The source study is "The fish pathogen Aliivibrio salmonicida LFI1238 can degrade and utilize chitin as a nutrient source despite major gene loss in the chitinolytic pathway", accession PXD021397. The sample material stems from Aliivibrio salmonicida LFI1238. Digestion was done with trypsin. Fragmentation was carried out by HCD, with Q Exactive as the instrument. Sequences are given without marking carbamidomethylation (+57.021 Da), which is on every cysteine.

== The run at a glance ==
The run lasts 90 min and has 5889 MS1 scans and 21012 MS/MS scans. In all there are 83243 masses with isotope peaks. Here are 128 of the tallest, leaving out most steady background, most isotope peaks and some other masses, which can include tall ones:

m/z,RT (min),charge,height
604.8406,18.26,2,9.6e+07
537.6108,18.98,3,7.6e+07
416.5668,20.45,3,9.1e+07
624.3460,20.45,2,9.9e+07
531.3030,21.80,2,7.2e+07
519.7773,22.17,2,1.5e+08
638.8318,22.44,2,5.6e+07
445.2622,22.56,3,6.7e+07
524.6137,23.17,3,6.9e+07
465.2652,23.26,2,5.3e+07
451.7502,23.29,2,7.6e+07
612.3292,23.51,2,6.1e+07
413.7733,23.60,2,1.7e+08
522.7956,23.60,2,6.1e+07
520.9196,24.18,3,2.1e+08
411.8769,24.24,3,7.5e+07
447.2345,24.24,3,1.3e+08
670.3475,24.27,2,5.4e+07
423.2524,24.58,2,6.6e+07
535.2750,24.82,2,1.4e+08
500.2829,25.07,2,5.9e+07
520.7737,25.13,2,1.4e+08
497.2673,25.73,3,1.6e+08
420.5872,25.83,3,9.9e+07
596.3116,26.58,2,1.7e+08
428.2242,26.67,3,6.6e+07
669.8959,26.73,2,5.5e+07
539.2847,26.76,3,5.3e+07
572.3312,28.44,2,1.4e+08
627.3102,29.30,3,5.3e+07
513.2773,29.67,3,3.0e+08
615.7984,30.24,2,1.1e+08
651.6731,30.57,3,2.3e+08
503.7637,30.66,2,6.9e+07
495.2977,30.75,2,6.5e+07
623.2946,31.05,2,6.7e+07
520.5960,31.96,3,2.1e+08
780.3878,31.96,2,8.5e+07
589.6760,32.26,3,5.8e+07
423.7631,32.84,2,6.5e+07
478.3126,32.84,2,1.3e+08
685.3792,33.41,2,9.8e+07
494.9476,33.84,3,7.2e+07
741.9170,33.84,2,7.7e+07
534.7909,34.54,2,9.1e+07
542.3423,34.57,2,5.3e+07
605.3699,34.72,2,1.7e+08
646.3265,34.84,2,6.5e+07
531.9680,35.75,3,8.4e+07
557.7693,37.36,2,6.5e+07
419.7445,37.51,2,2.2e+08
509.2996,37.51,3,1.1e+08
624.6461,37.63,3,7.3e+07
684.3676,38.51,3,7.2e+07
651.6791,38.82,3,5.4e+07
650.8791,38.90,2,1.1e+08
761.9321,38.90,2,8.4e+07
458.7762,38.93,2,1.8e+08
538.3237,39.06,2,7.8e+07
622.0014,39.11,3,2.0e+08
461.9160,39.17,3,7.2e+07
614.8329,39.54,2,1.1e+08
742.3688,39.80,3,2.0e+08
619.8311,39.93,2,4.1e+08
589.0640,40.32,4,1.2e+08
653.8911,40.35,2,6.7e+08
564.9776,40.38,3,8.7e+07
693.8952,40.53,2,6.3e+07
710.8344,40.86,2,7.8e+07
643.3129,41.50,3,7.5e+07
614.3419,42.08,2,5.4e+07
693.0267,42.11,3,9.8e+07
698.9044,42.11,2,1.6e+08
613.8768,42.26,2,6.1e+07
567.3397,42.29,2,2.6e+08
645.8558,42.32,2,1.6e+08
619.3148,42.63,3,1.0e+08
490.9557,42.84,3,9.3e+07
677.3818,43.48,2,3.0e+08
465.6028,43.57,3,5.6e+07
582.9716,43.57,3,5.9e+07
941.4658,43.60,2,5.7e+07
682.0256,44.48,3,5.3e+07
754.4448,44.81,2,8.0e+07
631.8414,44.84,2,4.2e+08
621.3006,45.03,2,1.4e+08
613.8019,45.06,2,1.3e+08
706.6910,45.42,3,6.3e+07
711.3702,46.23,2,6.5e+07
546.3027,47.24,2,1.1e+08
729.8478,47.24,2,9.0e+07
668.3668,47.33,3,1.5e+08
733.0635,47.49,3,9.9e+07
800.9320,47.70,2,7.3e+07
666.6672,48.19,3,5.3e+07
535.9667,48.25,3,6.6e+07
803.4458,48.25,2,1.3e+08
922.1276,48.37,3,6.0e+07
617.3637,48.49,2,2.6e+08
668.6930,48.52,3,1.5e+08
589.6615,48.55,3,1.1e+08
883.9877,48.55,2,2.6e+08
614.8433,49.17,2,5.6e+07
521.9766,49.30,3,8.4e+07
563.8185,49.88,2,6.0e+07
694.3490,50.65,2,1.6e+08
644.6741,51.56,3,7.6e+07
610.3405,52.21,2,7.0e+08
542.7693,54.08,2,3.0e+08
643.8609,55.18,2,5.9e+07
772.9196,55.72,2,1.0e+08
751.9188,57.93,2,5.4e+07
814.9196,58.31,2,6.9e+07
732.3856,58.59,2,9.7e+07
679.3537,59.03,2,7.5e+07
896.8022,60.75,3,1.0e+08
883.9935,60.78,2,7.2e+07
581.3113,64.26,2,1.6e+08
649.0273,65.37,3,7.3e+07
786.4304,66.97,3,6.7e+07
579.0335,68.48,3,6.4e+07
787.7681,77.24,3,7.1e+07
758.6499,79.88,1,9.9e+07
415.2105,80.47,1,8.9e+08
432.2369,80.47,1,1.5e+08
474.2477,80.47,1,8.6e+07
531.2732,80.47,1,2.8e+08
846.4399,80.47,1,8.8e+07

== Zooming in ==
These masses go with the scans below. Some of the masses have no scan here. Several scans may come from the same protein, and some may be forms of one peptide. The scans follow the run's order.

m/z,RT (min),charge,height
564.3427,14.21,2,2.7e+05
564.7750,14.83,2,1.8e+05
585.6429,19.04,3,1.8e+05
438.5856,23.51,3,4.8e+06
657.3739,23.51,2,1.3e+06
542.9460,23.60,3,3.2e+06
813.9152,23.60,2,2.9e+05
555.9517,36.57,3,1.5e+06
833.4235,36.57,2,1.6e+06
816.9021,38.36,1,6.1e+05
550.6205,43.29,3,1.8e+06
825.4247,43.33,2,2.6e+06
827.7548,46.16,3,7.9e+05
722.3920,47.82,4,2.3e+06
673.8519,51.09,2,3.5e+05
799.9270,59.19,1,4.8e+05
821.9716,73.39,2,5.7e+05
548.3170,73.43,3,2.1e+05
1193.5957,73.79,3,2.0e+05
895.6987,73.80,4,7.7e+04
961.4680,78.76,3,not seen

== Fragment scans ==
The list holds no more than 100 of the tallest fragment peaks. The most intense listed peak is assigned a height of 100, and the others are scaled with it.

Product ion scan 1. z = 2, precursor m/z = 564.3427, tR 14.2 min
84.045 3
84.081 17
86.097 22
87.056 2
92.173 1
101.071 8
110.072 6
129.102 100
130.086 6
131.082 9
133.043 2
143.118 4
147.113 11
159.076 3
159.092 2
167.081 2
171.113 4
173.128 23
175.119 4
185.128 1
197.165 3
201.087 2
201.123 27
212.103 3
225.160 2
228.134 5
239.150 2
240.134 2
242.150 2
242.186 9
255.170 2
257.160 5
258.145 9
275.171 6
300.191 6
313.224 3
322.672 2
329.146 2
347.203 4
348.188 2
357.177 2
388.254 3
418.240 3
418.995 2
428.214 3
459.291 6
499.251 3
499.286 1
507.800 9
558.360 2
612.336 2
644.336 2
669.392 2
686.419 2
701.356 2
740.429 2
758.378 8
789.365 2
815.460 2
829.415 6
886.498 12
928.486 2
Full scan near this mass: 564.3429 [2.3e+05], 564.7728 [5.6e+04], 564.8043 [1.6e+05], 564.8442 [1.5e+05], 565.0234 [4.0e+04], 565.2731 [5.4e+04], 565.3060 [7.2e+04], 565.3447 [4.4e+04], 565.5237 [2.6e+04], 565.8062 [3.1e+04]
Ranking:
1. LKAEQVAIQK - 99%
Source protein: Toluene tolerance protein Ttg2 (VSAL_I0508, B6EMB2)
Explained peaks: 147.11: y1, 275.17: y2, 388.25: y3, 459.29: y4, 558.36: y5, 686.42: y6, 815.46: y7, 886.50: y8, 507.80: y9++, 242.19: b2, 313.22: b3, 669.39: b6, 740.43: b7, 129.10: y1-H2O, 130.09: y1-NH3, 257.16: y2-H2O, 258.15: y2-NH3, 499.29: y9-NH3++, 225.16: b2-NH3, 329.15: internal AEQ, 357.18: internal EQV, 428.21: internal AEQV, 84.05: Imm-E-H2O, 84.08: Imm-K-NH3, 86.10: Imm-L/I, 101.07: Imm-Q
Another precursor seems to contribute: SLVAGGPAQNSK (2+, m/z 564.80): 201.12: b2, 300.19: b3, 348.19: y3, 644.34: y6, 701.36: y7, 758.38: y8, 829.42: y9, 928.49: y10

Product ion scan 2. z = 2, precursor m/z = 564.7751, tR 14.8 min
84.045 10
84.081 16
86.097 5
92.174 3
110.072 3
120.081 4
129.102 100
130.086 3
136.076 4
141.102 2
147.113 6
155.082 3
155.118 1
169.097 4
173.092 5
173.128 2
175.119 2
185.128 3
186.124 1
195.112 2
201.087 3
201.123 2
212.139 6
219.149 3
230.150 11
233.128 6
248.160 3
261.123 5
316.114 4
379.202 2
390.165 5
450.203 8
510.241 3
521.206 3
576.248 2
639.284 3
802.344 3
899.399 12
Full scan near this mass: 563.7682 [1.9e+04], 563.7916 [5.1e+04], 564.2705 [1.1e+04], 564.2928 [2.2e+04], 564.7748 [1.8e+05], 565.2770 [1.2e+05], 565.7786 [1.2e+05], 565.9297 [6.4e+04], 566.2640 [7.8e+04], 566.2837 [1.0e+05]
Ranking:
1. TKPYEMMTK - 99%
Source protein: Toluene tolerance protein Ttg2 (VSAL_I0508, B6EMB2)
Explained peaks: 147.11: y1, 248.16: y2, 379.20: y3, 510.24: y4, 639.28: y5, 802.34: y6, 899.40: y7, 450.20: y7++, 230.15: b2, 129.10: y1-H2O, 130.09: y1-NH3, 212.14: b2-H2O, 390.17: internal PYE, 521.21: internal PYEM, 84.05: Imm-E-H2O, 84.08: Imm-K-NH3, 136.08: Imm-Y

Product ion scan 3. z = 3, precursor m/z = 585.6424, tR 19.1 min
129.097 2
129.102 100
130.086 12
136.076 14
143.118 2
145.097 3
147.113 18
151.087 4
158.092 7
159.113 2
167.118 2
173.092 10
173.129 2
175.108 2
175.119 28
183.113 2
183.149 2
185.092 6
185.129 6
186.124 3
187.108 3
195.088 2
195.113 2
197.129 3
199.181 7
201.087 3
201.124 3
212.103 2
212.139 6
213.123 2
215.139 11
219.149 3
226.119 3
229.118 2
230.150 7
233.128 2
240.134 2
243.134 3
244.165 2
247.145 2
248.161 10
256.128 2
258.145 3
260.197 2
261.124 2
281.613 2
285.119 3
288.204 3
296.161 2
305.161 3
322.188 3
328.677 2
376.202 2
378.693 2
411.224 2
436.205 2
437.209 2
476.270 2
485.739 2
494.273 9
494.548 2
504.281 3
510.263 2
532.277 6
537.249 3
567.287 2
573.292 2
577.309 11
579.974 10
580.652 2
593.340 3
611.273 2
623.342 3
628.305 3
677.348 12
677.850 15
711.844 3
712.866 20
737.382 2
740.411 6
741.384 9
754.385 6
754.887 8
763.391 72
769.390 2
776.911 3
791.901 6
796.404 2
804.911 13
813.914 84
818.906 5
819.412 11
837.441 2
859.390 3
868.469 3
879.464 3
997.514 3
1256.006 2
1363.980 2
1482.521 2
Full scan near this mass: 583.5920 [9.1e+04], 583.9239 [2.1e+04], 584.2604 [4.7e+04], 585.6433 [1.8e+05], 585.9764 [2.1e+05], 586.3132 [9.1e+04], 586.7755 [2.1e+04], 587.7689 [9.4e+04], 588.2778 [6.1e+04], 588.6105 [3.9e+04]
Ranking:
1. KTTAAEREQFVTAFR - 99%
Source protein: Toluene tolerance protein Ttg2 (VSAL_I0508, B6EMB2)
Explained peaks: 175.12: y1, 322.19: y2, 494.27: y4, 593.34: y5, 740.41: y6, 868.47: y7, 997.51: y8, 577.31: y9++, 677.35: y11++, 712.87: y12++, 763.39: y13++, 813.91: y14++, 230.15: b2, 158.09: y1-NH3, 305.16: y2-NH3, 376.20: y3-NH3, 754.39: y13-H2O++, 804.91: y14-H2O++, 212.14: b2-H2O, 213.12: b2-NH3, 741.38: b7-NH3, 579.97: precursor-NH3+++, 145.10: internal TA-CO, 173.09: internal TA, 173.13: internal VT-CO, 183.11: internal VT-H2O, 201.09: internal AE, 201.12: internal VT, 219.15: internal FV-CO, 247.15: internal FV, 677.85: y11++ iso1, 754.89: y13-H2O++ iso1

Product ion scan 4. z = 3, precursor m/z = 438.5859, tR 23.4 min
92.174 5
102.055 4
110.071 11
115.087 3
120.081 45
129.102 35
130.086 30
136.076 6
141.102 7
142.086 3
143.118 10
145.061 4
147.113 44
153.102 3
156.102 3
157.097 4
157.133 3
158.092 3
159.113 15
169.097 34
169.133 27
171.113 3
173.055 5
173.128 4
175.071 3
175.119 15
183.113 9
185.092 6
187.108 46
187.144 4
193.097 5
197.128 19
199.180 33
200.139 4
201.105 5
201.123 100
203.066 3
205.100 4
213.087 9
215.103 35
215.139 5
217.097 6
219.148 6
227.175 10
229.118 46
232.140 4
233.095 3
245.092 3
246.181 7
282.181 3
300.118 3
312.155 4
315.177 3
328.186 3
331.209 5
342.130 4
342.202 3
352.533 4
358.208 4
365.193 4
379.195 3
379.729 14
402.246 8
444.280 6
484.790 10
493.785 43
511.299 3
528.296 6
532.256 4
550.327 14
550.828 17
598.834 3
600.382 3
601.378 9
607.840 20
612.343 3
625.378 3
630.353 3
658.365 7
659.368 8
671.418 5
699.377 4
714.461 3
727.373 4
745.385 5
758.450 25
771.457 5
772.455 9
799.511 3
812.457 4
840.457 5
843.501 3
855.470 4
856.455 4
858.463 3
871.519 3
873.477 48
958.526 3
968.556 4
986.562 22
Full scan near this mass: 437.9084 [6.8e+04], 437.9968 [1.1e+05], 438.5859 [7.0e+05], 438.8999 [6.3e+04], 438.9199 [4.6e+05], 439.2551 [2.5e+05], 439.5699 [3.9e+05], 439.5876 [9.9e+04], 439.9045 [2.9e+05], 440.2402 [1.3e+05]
Ranking:
1. VDILDSARPTVK - 99%
Source protein: Toluene tolerance protein Ttg2 (VSAL_I0508, B6EMB2)
Explained peaks: 147.11: y1, 246.18: y2, 444.28: y4, 600.38: y5, 671.42: y6, 758.45: y7, 379.73: y7++, 873.48: y8, 986.56: y9, 493.79: y9++, 550.33: y10++, 607.84: y11++, 215.10: b2, 328.19: b3, 129.10: y1-H2O, 130.09: y1-NH3, 855.47: y8-H2O, 856.46: y8-NH3, 968.56: y9-H2O, 598.83: y11-H2O++, 187.11: a2, 315.18: internal SAR, 342.20: internal DIL, 550.83: y10++ iso1
Another precursor seems to contribute: FNPDELGAAVKR (3+, m/z 439.57): 175.12: y1, 601.38: y6, 714.46: y7, 843.50: y8, 958.53: y9

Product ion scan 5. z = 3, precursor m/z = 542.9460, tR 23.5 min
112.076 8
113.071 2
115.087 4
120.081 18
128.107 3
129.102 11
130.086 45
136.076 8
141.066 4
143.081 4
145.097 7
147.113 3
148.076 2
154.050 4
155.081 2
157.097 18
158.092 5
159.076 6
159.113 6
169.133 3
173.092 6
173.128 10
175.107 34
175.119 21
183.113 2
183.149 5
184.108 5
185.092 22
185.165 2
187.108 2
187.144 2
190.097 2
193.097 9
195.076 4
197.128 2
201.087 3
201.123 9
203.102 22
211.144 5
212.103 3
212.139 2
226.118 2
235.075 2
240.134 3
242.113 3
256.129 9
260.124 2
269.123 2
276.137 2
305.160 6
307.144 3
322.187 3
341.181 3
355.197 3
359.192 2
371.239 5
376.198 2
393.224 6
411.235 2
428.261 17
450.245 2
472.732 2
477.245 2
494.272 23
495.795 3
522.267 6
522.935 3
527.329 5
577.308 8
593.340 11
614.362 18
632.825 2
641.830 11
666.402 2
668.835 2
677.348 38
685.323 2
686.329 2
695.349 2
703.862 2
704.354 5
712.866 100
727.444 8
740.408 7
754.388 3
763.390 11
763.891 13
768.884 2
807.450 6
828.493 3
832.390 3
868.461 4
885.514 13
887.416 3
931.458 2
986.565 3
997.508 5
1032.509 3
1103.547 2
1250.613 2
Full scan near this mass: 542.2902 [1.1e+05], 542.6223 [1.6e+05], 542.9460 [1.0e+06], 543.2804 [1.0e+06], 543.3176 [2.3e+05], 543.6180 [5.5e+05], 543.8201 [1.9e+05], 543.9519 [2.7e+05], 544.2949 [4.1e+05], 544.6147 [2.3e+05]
Relative to scan 3, the neutral mass is about 128.09 Da lighter. Shared peaks include scan 3's y5, y6, y7, y8, y9++, y11++, y12++ and y13++.
Ranking:
1. TTAAEREQFVTAFR - 99%
Source protein: Toluene tolerance protein Ttg2 (VSAL_I0508, B6EMB2)
Explained peaks: 175.12: y1, 322.19: y2, 393.22: y3, 494.27: y4, 593.34: y5, 740.41: y6, 868.46: y7, 997.51: y8, 577.31: y9++, 641.83: y10++, 677.35: y11++, 712.87: y12++, 763.39: y13++, 203.10: b2, 887.42: b8, 158.09: y1-NH3, 305.16: y2-NH3, 376.20: y3-NH3, 477.25: y4-NH3, 632.83: y10-H2O++, 668.84: y11-NH3++, 703.86: y12-H2O++, 704.35: y12-NH3++, 754.39: y13-H2O++, 185.09: b2-H2O, 256.13: b3-H2O, 175.11: a2, 115.09: internal AA-CO, 143.08: internal AA, 145.10: internal TA-CO, 155.08: internal TA-H2O, 173.09: internal TA, 201.09: internal AE, 120.08: Imm-F, 763.89: y13++ iso1
Another precursor seems to contribute: VTGTLSVPVGR (2+, m/z 543.32): 201.12: b2, 359.19: b4, 428.26: y4, 527.33: y5, 614.36: y6, 727.44: y7, 828.49: y8, 885.51: y9, 986.57: y10

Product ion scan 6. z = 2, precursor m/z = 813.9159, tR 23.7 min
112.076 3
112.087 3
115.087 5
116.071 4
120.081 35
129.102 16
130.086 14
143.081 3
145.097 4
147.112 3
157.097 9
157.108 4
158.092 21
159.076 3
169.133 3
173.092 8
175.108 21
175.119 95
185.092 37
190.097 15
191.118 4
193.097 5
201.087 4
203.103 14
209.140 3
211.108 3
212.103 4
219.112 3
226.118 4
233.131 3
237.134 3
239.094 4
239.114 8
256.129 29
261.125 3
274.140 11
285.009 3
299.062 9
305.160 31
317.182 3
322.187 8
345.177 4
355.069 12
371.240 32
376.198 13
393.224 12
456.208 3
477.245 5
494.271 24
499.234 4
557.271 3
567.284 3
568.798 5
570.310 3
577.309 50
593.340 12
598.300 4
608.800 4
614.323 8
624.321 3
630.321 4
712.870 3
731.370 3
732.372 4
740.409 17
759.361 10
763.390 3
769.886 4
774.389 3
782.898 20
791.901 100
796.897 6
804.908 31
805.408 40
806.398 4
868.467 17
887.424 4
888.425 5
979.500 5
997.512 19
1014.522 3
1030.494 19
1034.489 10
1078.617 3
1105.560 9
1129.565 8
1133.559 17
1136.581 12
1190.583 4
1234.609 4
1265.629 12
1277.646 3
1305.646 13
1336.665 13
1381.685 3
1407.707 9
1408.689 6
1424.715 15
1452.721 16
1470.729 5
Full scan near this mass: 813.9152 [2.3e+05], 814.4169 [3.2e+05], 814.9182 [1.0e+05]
Same neutral mass as scan 5, in a different charge state and at about the same time. The peaks in common include that scan's y4, y5, y6, y7, y8, y9++, y12++ and y13++.
Ranking:
1. TTAAEREQFVTAFR - 99%
Source protein: Toluene tolerance protein Ttg2 (VSAL_I0508, B6EMB2)
Explained peaks: 175.12: y1, 322.19: y2, 393.22: y3, 494.27: y4, 593.34: y5, 740.41: y6, 868.47: y7, 997.51: y8, 577.31: y9++, 712.87: y12++, 763.39: y13++, 203.10: b2, 274.14: b3, 345.18: b4, 630.32: b6, 759.36: b7, 887.42: b8, 1034.49: b9, 1133.56: b10, 567.28: b10++, 1234.61: b11, 1305.65: b12, 1452.72: b13, 157.11: y1-H2O, 158.09: y1-NH3, 305.16: y2-NH3, 376.20: y3-NH3, 477.25: y4-NH3, 979.50: y8-H2O, 1136.58: y9-NH3, 568.80: y9-NH3++, 1265.63: y10-NH3, 1336.67: y11-NH3, 1407.71: y12-NH3, 185.09: b2-H2O, 256.13: b3-H2O, 456.21: b5-H2O, 608.80: b11-H2O++, 175.11: a2, 317.18: a4, 731.37: a7, 1105.56: a10, 1277.65: a12, 1424.72: a13, 804.91: precursor-H2O++, 805.41: precursor-NH3++, 115.09: internal AA-CO, 143.08: internal AA, 145.10: internal TA-CO, 173.09: internal TA, 191.12: internal AF-CO, 201.09: internal AE, 219.11: internal AF, 112.09: Imm-R-NH3, 120.08: Imm-F

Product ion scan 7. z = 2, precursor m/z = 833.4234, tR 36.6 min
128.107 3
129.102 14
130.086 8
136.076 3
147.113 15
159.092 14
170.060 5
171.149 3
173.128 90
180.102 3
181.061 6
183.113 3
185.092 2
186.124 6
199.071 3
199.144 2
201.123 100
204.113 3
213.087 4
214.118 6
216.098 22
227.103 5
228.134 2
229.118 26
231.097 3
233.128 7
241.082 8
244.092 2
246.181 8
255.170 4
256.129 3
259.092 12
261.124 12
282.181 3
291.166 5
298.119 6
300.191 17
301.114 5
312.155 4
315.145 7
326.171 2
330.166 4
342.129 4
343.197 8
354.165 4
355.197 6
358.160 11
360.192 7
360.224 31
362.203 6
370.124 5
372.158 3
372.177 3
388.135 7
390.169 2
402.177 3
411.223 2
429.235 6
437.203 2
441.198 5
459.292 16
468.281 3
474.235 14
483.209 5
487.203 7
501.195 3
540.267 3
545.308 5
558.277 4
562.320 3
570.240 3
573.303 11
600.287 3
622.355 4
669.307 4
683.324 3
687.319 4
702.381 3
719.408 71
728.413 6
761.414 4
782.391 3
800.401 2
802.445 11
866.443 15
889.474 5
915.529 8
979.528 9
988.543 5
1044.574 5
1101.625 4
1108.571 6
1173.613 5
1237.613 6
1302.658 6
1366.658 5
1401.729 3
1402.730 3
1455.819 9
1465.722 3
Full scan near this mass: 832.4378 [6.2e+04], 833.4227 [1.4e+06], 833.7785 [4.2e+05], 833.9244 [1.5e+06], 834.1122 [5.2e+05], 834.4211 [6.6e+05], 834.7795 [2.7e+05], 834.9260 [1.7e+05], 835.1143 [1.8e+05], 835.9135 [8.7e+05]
Ranking:
1. TVVEEELM[+15.9949]PYVNVK - 99%
Source protein: Toluene tolerance protein Ttg2 (VSAL_I0508, B6EMB2)
Explained peaks: 147.11: y1, 246.18: y2, 360.22: y3, 459.29: y4, 622.36: y5, 719.41: y6, 866.44: y7, 979.53: y8, 1108.57: y9, 1237.61: y10, 1366.66: y11, 1465.72: y12, 201.12: b2, 300.19: b3, 429.24: b4, 558.28: b5, 687.32: b6, 800.40: b7, 129.10: y1-H2O, 130.09: y1-NH3, 343.20: y3-NH3, 702.38: y6-NH3, 802.45: y7-CH4SO, 915.53: y8-CH4SO, 1044.57: y9-CH4SO, 1173.61: y10-CH4SO, 1302.66: y11-CH4SO, 1401.73: y12-CH4SO, 183.11: b2-H2O, 282.18: b3-H2O, 411.22: b4-H2O, 540.27: b5-H2O, 669.31: b6-H2O, 782.39: b7-H2O, 173.13: a2, 171.15: internal VV-CO, 186.12: internal VN-CO, 199.14: internal VV, 214.12: internal VN, 229.12: internal VE, 231.10: internal EE-CO, 233.13: internal PY-CO, 241.08: internal EE-H2O, 259.09: internal EE, 261.12: internal PY, 354.17: internal EEL-H2O, 358.16: internal VEE, 360.19: internal PYV, 370.12: internal EEE-H2O, 372.16: internal ELM[+15.9949]-H2O, 372.18: internal EEL, 388.14: internal EEE, 390.17: internal ELM[+15.9949], 474.24: internal PYVN, 487.20: internal VEEE, 573.30: internal PYVNV, 136.08: Imm-Y, 1402.73: y12-CH4SO iso1

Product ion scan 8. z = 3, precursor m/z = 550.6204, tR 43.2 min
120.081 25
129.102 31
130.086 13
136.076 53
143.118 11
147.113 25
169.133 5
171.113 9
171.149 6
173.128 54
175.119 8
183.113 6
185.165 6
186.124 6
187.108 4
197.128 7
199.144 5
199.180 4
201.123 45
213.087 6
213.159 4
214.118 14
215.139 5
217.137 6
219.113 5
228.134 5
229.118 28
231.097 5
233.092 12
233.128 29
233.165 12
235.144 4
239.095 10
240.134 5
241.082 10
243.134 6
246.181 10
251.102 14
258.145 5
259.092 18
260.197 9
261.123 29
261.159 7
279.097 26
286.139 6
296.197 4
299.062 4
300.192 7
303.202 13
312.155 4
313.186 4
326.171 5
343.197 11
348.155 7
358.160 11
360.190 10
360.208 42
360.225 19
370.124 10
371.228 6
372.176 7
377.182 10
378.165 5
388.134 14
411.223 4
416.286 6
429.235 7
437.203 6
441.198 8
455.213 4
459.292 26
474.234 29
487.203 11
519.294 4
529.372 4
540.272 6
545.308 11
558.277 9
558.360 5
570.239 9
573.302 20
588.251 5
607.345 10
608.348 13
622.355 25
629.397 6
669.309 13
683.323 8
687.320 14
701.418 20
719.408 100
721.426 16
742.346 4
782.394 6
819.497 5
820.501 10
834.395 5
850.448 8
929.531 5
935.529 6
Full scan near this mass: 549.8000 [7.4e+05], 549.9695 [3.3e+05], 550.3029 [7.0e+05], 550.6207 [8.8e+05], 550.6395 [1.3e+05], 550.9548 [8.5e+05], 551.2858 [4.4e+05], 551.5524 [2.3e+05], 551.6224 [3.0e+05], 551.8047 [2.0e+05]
Compared with scan 7, the neutral mass is about 15.99 Da lighter. Recurring here: that scan's b5, b6, y1, y2, y3, y4, y5 and y6. Moved by the same mass: that scan's y7 to 850.45.
Ranking:
1. TVVEEELMPYVNVK - 99%
Source protein: Toluene tolerance protein Ttg2 (VSAL_I0508, B6EMB2)
Explained peaks: 147.11: y1, 246.18: y2, 360.23: y3, 459.29: y4, 622.36: y5, 719.41: y6, 360.21: y6++, 850.45: y7, 201.12: b2, 300.19: b3, 429.24: b4, 558.28: b5, 687.32: b6, 129.10: y1-H2O, 130.09: y1-NH3, 343.20: y3-NH3, 183.11: b2-H2O, 411.22: b4-H2O, 540.27: b5-H2O, 669.31: b6-H2O, 782.39: b7-H2O, 173.13: a2, 171.15: internal VV-CO, 186.12: internal VN-CO, 199.14: internal VV, 214.12: internal VN, 215.14: internal EL-CO, 229.12: internal VE, 231.10: internal EE-CO, 233.13: internal PY-CO, 241.08: internal EE-H2O, 243.13: internal EL, 259.09: internal EE, 261.12: internal PY, 313.19: internal VNV, 358.16: internal VEE, 360.19: internal PYV, 370.12: internal EEE-H2O, 372.18: internal EEL, 377.18: internal YVN, 388.13: internal EEE, 474.23: internal PYVN, 487.20: internal VEEE, 573.30: internal PYVNV, 136.08: Imm-Y

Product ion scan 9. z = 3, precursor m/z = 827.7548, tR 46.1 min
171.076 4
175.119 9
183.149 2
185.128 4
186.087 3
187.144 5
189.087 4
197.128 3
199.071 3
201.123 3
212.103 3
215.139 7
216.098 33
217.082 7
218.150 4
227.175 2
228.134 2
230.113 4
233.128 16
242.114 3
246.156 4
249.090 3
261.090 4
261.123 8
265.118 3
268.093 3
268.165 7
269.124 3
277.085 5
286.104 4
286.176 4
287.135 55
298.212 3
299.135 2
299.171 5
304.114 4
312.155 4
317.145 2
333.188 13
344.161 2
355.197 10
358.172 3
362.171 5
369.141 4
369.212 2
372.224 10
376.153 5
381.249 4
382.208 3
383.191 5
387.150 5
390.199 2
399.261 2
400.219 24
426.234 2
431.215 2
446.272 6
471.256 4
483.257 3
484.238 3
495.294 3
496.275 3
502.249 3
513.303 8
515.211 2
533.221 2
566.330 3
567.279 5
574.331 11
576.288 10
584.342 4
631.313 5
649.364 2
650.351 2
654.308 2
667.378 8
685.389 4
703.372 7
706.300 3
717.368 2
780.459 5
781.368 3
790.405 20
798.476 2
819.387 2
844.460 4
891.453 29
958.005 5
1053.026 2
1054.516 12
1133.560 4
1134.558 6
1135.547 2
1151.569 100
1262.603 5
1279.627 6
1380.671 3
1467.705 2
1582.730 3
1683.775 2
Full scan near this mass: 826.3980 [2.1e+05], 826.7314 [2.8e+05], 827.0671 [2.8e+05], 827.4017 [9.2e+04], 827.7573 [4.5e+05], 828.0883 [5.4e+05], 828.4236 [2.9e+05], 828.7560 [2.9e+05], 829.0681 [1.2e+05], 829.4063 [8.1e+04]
Ranking:
1. TNAIIATITDSTQPYTSEQISAR - 99%
Source protein: Fatty acid oxidation complex subunit alpha (fadB, B6EGU2)
Explained peaks: 175.12: y1, 246.16: y2, 333.19: y3, 446.27: y4, 574.33: y5, 703.37: y6, 790.41: y7, 891.45: y8, 1054.52: y9, 1151.57: y10, 576.29: y10++, 1279.63: y11, 1380.67: y12, 1467.71: y13, 1582.73: y14, 1683.78: y15, 216.10: b2, 287.14: b3, 400.22: b4, 513.30: b5, 584.34: b6, 685.39: b7, 798.48: b8, 567.28: y10-H2O++, 1262.60: y11-NH3, 631.31: y11-H2O++, 199.07: b2-NH3, 269.12: b3-H2O, 382.21: b4-H2O, 383.19: b4-NH3, 495.29: b5-H2O, 496.28: b5-NH3, 566.33: b6-H2O, 667.38: b7-H2O, 780.46: b8-H2O, 372.22: a4, 171.08: internal ST-H2O, 185.13: internal AI, 186.09: internal NA, 187.14: internal TI-CO, 189.09: internal ST, 197.13: internal TI-H2O, 201.12: internal IS, 212.10: internal TQ-H2O, 215.14: internal TI, 217.08: internal TD, 227.18: internal II, 230.11: internal TQ, 233.13: internal PY-CO, 261.12: internal PY, 265.12: internal YT, 268.17: internal IAT-H2O, 286.10: internal TDS-H2O, 286.18: internal IAT, 298.21: internal AII, 299.14: internal STQ-H2O, 299.17: internal NAI, 304.11: internal TDS, 317.15: internal STQ, 344.16: internal PYT-H2O, 362.17: internal PYT, 399.26: internal IIAT, 431.22: internal TITD, 706.30: internal PYTSEQ

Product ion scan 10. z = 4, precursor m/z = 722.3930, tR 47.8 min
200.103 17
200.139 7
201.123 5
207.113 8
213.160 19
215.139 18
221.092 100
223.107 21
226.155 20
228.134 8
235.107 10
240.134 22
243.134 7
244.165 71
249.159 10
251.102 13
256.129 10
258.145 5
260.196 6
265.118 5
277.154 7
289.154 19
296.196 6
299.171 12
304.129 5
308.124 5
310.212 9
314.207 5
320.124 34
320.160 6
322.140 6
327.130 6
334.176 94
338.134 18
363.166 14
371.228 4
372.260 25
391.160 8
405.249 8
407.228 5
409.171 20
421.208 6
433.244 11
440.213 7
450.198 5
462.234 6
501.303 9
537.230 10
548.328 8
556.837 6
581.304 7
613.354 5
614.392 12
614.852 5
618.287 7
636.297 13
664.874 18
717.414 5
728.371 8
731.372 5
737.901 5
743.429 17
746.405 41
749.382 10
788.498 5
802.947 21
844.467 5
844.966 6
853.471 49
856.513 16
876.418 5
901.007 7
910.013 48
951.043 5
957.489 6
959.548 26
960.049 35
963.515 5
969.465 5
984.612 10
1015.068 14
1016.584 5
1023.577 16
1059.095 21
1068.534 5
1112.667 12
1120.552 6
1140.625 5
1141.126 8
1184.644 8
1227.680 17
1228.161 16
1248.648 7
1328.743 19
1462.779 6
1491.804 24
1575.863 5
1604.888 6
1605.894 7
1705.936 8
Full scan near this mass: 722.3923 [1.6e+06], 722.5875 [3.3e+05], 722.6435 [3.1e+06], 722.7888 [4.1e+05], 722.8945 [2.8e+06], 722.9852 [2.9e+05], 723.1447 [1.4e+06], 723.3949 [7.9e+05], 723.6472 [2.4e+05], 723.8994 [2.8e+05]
Ranking:
1. GYLVSSYAQVLTLYTDQKIELEKPK - 99%
Source protein: Toluene tolerance protein Ttg2 (VSAL_I0508, B6EMB2)
Explained peaks: 244.17: y2, 372.26: y3, 501.30: y4, 614.39: y5, 743.43: y6, 856.51: y7, 984.61: y8, 1112.67: y9, 556.84: y9++, 1328.74: y11, 664.87: y11++, 1491.80: y12, 746.41: y12++, 1604.89: y13, 802.95: y13++, 1705.94: y14, 853.47: y14++, 910.01: y15++, 959.55: y16++, 1023.58: y17++, 1059.10: y18++, 1140.63: y19++, 221.09: b2, 334.18: b3, 433.24: b4, 969.47: b9, 1068.53: b10, 226.16: y2-H2O, 548.33: y9-NH3++, 844.47: y14-H2O++, 844.97: y14-NH3++, 901.01: y15-H2O++, 951.04: y16-NH3++, 1015.07: y17-NH3++, 405.25: a4, 200.10: internal AQ, 200.14: internal QV-CO, 207.11: internal YA-CO, 213.16: internal LV, 215.14: internal LT, 223.11: internal SY-CO, 228.13: internal QV, 235.11: internal YA, 240.13: internal EK-H2O, 243.13: internal IE, 249.16: internal YL-CO, 251.10: internal SY, 258.15: internal EK, 265.12: internal YT, 277.15: internal YL, 296.20: internal VLT-H2O, 299.17: internal AQV, 304.13: internal SYA-H2O, 314.21: internal VLT, 320.12: internal SSY-H2O, 322.14: internal SYA, 338.13: internal SSY, 363.17: internal YAQ, 371.23: internal KIE, 409.17: internal SSYA, 450.20: internal SYAQ, 462.23: internal YAQV, 960.05: y16++ iso1, 1141.13: y19++ iso1, 1605.89: y13 iso1

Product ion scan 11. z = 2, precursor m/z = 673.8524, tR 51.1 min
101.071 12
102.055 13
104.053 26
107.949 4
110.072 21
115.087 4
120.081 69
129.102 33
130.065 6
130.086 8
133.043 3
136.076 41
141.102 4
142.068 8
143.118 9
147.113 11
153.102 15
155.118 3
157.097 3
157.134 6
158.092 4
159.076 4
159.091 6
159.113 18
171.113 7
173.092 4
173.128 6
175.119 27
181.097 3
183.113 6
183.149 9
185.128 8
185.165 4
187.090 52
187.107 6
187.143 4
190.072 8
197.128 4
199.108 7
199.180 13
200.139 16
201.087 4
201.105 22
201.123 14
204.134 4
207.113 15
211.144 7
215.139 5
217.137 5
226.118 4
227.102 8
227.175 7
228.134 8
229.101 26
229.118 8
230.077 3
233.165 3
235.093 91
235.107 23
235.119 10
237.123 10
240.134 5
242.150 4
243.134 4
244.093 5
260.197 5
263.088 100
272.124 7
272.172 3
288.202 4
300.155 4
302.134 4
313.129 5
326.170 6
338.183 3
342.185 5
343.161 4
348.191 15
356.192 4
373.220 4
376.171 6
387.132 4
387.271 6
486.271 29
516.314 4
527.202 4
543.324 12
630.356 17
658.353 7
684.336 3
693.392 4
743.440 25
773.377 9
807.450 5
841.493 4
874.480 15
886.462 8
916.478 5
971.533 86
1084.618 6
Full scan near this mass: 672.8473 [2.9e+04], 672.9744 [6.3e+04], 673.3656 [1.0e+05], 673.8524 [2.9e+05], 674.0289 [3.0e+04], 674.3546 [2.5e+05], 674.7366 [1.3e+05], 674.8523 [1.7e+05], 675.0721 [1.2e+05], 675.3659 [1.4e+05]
Ranking:
1. MMIPMINEVIR - 99%
Source protein: Fatty acid oxidation complex subunit alpha (fadB, B6EGU2)
Explained peaks: 175.12: y1, 288.20: y2, 387.27: y3, 516.31: y4, 630.36: y5, 743.44: y6, 874.48: y7, 971.53: y8, 486.27: y8++, 1084.62: y9, 263.09: b2, 376.17: b3, 158.09: y1-NH3, 235.09: a2, 342.19: internal MIP, 343.16: internal NEV, 684.34: internal PMINEV, 102.06: Imm-E, 104.05: Imm-M

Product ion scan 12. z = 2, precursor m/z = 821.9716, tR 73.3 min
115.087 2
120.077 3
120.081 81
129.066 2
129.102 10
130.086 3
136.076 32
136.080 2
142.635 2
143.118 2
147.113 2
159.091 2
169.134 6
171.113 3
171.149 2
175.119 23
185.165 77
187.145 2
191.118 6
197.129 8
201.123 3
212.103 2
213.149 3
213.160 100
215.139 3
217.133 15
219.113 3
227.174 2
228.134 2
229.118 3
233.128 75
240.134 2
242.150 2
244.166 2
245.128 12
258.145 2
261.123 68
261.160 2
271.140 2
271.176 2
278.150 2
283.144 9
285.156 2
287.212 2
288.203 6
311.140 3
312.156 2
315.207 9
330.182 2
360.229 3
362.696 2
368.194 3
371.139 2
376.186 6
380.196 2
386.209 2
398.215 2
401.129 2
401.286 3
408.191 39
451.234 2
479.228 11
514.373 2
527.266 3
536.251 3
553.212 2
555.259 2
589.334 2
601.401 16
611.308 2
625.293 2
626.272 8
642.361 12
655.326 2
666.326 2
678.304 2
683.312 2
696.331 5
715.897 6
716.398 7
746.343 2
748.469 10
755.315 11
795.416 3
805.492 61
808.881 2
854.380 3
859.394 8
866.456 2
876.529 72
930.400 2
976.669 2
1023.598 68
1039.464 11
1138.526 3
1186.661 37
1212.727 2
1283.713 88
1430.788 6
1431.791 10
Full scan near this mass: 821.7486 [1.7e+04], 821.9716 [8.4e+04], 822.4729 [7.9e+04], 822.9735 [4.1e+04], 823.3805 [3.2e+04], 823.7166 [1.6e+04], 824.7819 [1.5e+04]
Ranking:
1. VLFPYFAGFSLLLR - 99%
Source protein: Fatty acid oxidation complex subunit alpha (fadB, B6EGU2)
Explained peaks: 175.12: y1, 288.20: y2, 401.29: y3, 514.37: y4, 601.40: y5, 748.47: y6, 805.49: y7, 876.53: y8, 1023.60: y9, 1186.66: y10, 1283.71: y11, 642.36: y11++, 1430.79: y12, 715.90: y12++, 213.16: b2, 360.23: b3, 271.18: y2-NH3, 185.17: a2, 129.07: internal AG, 201.12: internal SL, 217.13: internal FP-CO, 227.17: internal LL, 233.13: internal PY-CO, 245.13: internal FP, 261.12: internal PY, 261.16: internal LF, 283.14: internal YF-CO, 311.14: internal YF, 408.19: internal FPY, 479.23: internal PYFA, 536.25: internal PYFAG, 555.26: internal FPYF, 120.08: Imm-F, 136.08: Imm-Y, 716.40: y12++ iso1, 1431.79: y12 iso1
Another precursor seems to contribute: AFPVDEGILAAQLVGQVEGSFCR (3+, m/z 821.75): 219.11: b2, 626.27: y5, 755.32: y6, 854.38: y7, 1039.46: y9, 1138.53: y10

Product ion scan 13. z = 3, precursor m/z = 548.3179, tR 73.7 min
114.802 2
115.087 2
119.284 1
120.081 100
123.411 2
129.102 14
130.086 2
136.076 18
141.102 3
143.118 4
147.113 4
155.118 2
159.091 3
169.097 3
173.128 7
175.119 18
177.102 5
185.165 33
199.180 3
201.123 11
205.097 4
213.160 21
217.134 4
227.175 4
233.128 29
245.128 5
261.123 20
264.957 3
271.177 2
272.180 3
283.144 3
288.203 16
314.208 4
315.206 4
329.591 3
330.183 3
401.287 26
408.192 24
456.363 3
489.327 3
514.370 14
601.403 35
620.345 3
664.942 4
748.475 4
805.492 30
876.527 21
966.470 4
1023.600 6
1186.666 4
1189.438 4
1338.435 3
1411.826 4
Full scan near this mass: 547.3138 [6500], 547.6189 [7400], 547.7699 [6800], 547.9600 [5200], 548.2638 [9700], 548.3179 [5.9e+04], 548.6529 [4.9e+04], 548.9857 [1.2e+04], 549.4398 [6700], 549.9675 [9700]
The same neutral mass as scan 12, at another charge and at about the same time. Recurring here: that scan's y3, y4, y5, y6, y7, y8, y9 and y10.
Ranking:
1. VLFPYFAGFSLLLR - 99%
Source protein: Fatty acid oxidation complex subunit alpha (fadB, B6EGU2)
Explained peaks: 175.12: y1, 288.20: y2, 401.29: y3, 514.37: y4, 601.40: y5, 748.48: y6, 805.49: y7, 876.53: y8, 1023.60: y9, 1186.67: y10, 213.16: b2, 620.35: b5, 271.18: y2-NH3, 185.17: a2, 173.13: internal SL-CO, 177.10: internal GF-CO, 199.18: internal LL-CO, 201.12: internal SL, 205.10: internal GF, 217.13: internal FP-CO, 227.18: internal LL, 233.13: internal PY-CO, 245.13: internal FP, 261.12: internal PY, 314.21: internal SLL, 408.19: internal FPY, 120.08: Imm-F, 136.08: Imm-Y

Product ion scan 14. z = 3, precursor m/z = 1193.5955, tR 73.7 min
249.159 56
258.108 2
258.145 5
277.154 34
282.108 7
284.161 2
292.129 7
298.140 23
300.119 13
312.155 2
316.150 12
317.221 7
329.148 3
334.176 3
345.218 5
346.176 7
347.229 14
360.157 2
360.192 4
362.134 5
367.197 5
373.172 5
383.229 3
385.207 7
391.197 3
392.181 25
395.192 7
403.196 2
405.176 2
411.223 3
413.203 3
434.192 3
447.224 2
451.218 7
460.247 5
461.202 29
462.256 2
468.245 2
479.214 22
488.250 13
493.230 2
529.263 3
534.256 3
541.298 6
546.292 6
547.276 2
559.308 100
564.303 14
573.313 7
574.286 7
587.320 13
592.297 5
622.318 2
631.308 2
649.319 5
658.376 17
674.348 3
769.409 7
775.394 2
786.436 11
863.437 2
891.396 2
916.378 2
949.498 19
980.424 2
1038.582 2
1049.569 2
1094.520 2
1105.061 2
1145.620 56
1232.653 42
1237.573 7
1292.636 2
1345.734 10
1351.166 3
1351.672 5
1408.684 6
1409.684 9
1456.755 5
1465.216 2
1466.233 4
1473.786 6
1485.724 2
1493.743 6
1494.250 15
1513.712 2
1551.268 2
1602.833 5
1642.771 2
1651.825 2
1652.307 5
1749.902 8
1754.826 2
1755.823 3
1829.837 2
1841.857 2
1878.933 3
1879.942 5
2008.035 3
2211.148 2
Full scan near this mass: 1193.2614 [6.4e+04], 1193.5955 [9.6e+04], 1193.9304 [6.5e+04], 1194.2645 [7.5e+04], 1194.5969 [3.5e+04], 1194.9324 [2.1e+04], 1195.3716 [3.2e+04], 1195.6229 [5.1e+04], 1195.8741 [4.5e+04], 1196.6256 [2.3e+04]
Ranking:
1. YLDSIGLDTYLDMAKEFEQLSPVYQVPDSIK picked at isotope +1 - 99%
Source protein: Fatty acid oxidation complex subunit alpha (fadB, B6EGU2)
Explained peaks: 347.23: y3, 462.26: y4, 559.31: y5, 658.38: y6, 786.44: y7, 949.50: y8, 1145.62: y10, 573.31: y10++, 1232.65: y11, 1345.73: y12, 1473.79: y13, 1602.83: y14, 1749.90: y15, 1878.93: y16, 1105.06: y19++, 1351.17: y23++, 1408.68: y24++, 1465.22: y25++, 1493.74: y26++, 277.15: b2, 392.18: b3, 479.21: b4, 592.30: b5, 649.32: b6, 541.30: y5-H2O, 769.41: y7-NH3, 385.21: y7-NH3++, 564.30: y10-H2O++, 1456.76: y13-NH3, 461.20: b4-H2O, 574.29: b5-H2O, 631.31: b6-H2O, 249.16: a2, 451.22: a4, 258.11: internal EQ, 258.15: internal KE, 282.11: internal PDS-H2O, 284.16: internal SPV, 292.13: internal YQ, 298.14: internal LDS-H2O, 300.12: internal PDS, 312.16: internal VPD, 316.15: internal LDS, 360.16: internal LDM, 360.19: internal PVY, 373.17: internal DSIG, 391.20: internal VYQ, 405.18: internal FEQ, 413.20: internal PDSI, 447.22: internal SPVY, 488.25: internal PVYQ, 493.23: internal LDTY, 534.26: internal KEFE, 587.32: internal PVYQV, 1351.67: y23++ iso1, 1494.25: y26++ iso1, 1879.94: y16 iso1

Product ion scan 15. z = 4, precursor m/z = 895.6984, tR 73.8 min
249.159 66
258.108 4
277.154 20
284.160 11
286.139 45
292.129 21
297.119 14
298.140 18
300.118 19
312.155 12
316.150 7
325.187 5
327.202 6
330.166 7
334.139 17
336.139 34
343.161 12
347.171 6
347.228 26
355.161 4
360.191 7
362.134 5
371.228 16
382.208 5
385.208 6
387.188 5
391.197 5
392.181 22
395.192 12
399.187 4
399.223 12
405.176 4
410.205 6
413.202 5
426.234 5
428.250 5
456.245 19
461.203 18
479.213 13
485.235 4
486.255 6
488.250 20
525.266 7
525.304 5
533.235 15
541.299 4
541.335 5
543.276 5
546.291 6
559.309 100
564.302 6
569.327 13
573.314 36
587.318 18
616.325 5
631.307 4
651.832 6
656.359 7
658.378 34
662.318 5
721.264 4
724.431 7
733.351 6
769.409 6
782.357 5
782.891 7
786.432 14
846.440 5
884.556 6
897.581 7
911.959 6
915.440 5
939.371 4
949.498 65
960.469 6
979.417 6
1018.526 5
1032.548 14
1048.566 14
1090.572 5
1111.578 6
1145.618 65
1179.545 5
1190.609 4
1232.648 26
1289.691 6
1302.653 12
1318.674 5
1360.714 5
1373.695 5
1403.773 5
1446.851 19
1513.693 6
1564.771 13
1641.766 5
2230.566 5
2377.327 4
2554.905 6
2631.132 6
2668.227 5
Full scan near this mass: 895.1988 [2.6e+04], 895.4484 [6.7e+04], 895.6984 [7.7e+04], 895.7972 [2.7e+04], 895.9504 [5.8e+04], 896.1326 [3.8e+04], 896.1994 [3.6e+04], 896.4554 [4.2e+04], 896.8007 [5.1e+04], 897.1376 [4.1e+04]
Ranking:
1. YLDSIGLDTYLDMAKEFEQLSPVYQVPDSIK picked at isotope +2 - 90%
Source protein: Fatty acid oxidation complex subunit alpha (fadB, B6EGU2)
Explained peaks: 347.23: y3, 559.31: y5, 658.38: y6, 786.43: y7, 949.50: y8, 1048.57: y9, 1145.62: y10, 573.31: y10++, 1232.65: y11, 277.15: b2, 392.18: b3, 479.21: b4, 541.30: y5-H2O, 769.41: y7-NH3, 385.21: y7-NH3++, 564.30: y10-H2O++, 461.20: b4-H2O, 631.31: b6-H2O, 960.47: b9-H2O, 249.16: a2, 258.11: internal EQ, 284.16: internal SPV, 286.14: internal GLD, 292.13: internal YQ, 298.14: internal LDS-H2O, 300.12: internal PDS, 312.16: internal VPD, 316.15: internal LDS, 325.19: internal QVP, 330.17: internal LDT, 360.19: internal PVY, 371.23: internal SIGL, 387.19: internal GLDT, 391.20: internal VYQ, 399.19: internal VPDS, 399.22: internal IGLD, 405.18: internal FEQ, 413.20: internal PDSI, 426.23: internal QLSP, 488.25: internal PVYQ, 587.32: internal PVYQV

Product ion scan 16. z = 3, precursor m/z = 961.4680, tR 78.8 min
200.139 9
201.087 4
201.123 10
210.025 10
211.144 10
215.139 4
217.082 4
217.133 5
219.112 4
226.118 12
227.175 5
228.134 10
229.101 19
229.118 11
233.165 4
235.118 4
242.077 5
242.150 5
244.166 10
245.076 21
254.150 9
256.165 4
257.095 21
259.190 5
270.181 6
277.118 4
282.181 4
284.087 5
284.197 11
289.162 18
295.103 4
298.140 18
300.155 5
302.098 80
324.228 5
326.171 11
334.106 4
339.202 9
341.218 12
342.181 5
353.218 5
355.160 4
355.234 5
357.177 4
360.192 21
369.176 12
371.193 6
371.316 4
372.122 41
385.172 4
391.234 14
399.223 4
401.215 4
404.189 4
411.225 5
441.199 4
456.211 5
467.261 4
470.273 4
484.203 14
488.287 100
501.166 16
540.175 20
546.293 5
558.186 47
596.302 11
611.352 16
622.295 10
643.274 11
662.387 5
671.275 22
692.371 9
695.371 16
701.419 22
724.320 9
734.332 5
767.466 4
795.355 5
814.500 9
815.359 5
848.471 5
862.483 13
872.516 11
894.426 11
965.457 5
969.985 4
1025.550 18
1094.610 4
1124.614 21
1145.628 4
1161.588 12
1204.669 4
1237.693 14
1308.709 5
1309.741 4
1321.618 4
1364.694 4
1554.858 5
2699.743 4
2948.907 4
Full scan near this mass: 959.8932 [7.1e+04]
Ranking:
1. CLDEGIIASPAEADMALVYGLGFPPFK picked at isotope +1 - 90%
Source protein: Fatty acid oxidation complex subunit alpha (fadB, B6EGU2)
Explained peaks: 391.23: y3, 488.29: y4, 692.37: y6, 862.48: y8, 1025.55: y9, 1124.61: y10, 1237.69: y11, 470.27: y4-H2O

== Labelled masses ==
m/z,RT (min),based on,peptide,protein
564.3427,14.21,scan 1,LKAEQVAIQK,Toluene tolerance protein Ttg2 (B6EMB2)
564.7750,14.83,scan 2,TKPYEMMTK,Toluene tolerance protein Ttg2 (B6EMB2)
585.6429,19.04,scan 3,KTTAAEREQFVTAFR,Toluene tolerance protein Ttg2 (B6EMB2)
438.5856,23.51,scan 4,VDILDSARPTVK,Toluene tolerance protein Ttg2 (B6EMB2)
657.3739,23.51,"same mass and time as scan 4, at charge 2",VDILDSARPTVK,Toluene tolerance protein Ttg2 (B6EMB2)
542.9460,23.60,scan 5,TTAAEREQFVTAFR,Toluene tolerance protein Ttg2 (B6EMB2)
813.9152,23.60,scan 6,TTAAEREQFVTAFR,Toluene tolerance protein Ttg2 (B6EMB2)
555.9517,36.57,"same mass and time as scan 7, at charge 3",TVVEEELM[+15.9949]PYVNVK,Toluene tolerance protein Ttg2 (B6EMB2)
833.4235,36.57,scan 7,TVVEEELM[+15.9949]PYVNVK,Toluene tolerance protein Ttg2 (B6EMB2)
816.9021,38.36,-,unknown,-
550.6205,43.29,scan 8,TVVEEELMPYVNVK,Toluene tolerance protein Ttg2 (B6EMB2)
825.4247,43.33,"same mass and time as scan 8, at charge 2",TVVEEELMPYVNVK,Toluene tolerance protein Ttg2 (B6EMB2)
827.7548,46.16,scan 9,TNAIIATITDSTQPYTSEQISAR,fadB
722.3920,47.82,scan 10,GYLVSSYAQVLTLYTDQKIELEKPK,Toluene tolerance protein Ttg2 (B6EMB2)
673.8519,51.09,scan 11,MMIPMINEVIR,fadB
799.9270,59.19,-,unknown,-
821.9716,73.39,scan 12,VLFPYFAGFSLLLR,fadB
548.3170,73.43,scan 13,VLFPYFAGFSLLLR,fadB
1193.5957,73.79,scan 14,YLDSIGLDTYLDMAKEFEQLSPVYQVPDSIK picked at isotope +1,fadB
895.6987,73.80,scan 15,YLDSIGLDTYLDMAKEFEQLSPVYQVPDSIK picked at isotope +2,fadB
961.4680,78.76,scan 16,CLDEGIIASPAEADMALVYGLGFPPFK picked at isotope +1,fadB

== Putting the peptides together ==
- Scans 1, 2, 3, 4, 5, 6, 7, 8 and 10: 7 peptides of Toluene tolerance protein Ttg2 (VSAL_I0508, B6EMB2). These scans cover residues 27-35, 44-53, 60-73, 86-125 and 138-149 of its 213 residues.
- Scans 9, 11, 12, 13, 14, 15 and 16: 5 peptides of Fatty acid oxidation complex subunit alpha (fadB, B6EGU2). These scans cover residues 502-515, 608-668 and 674-704 of its 726 residues.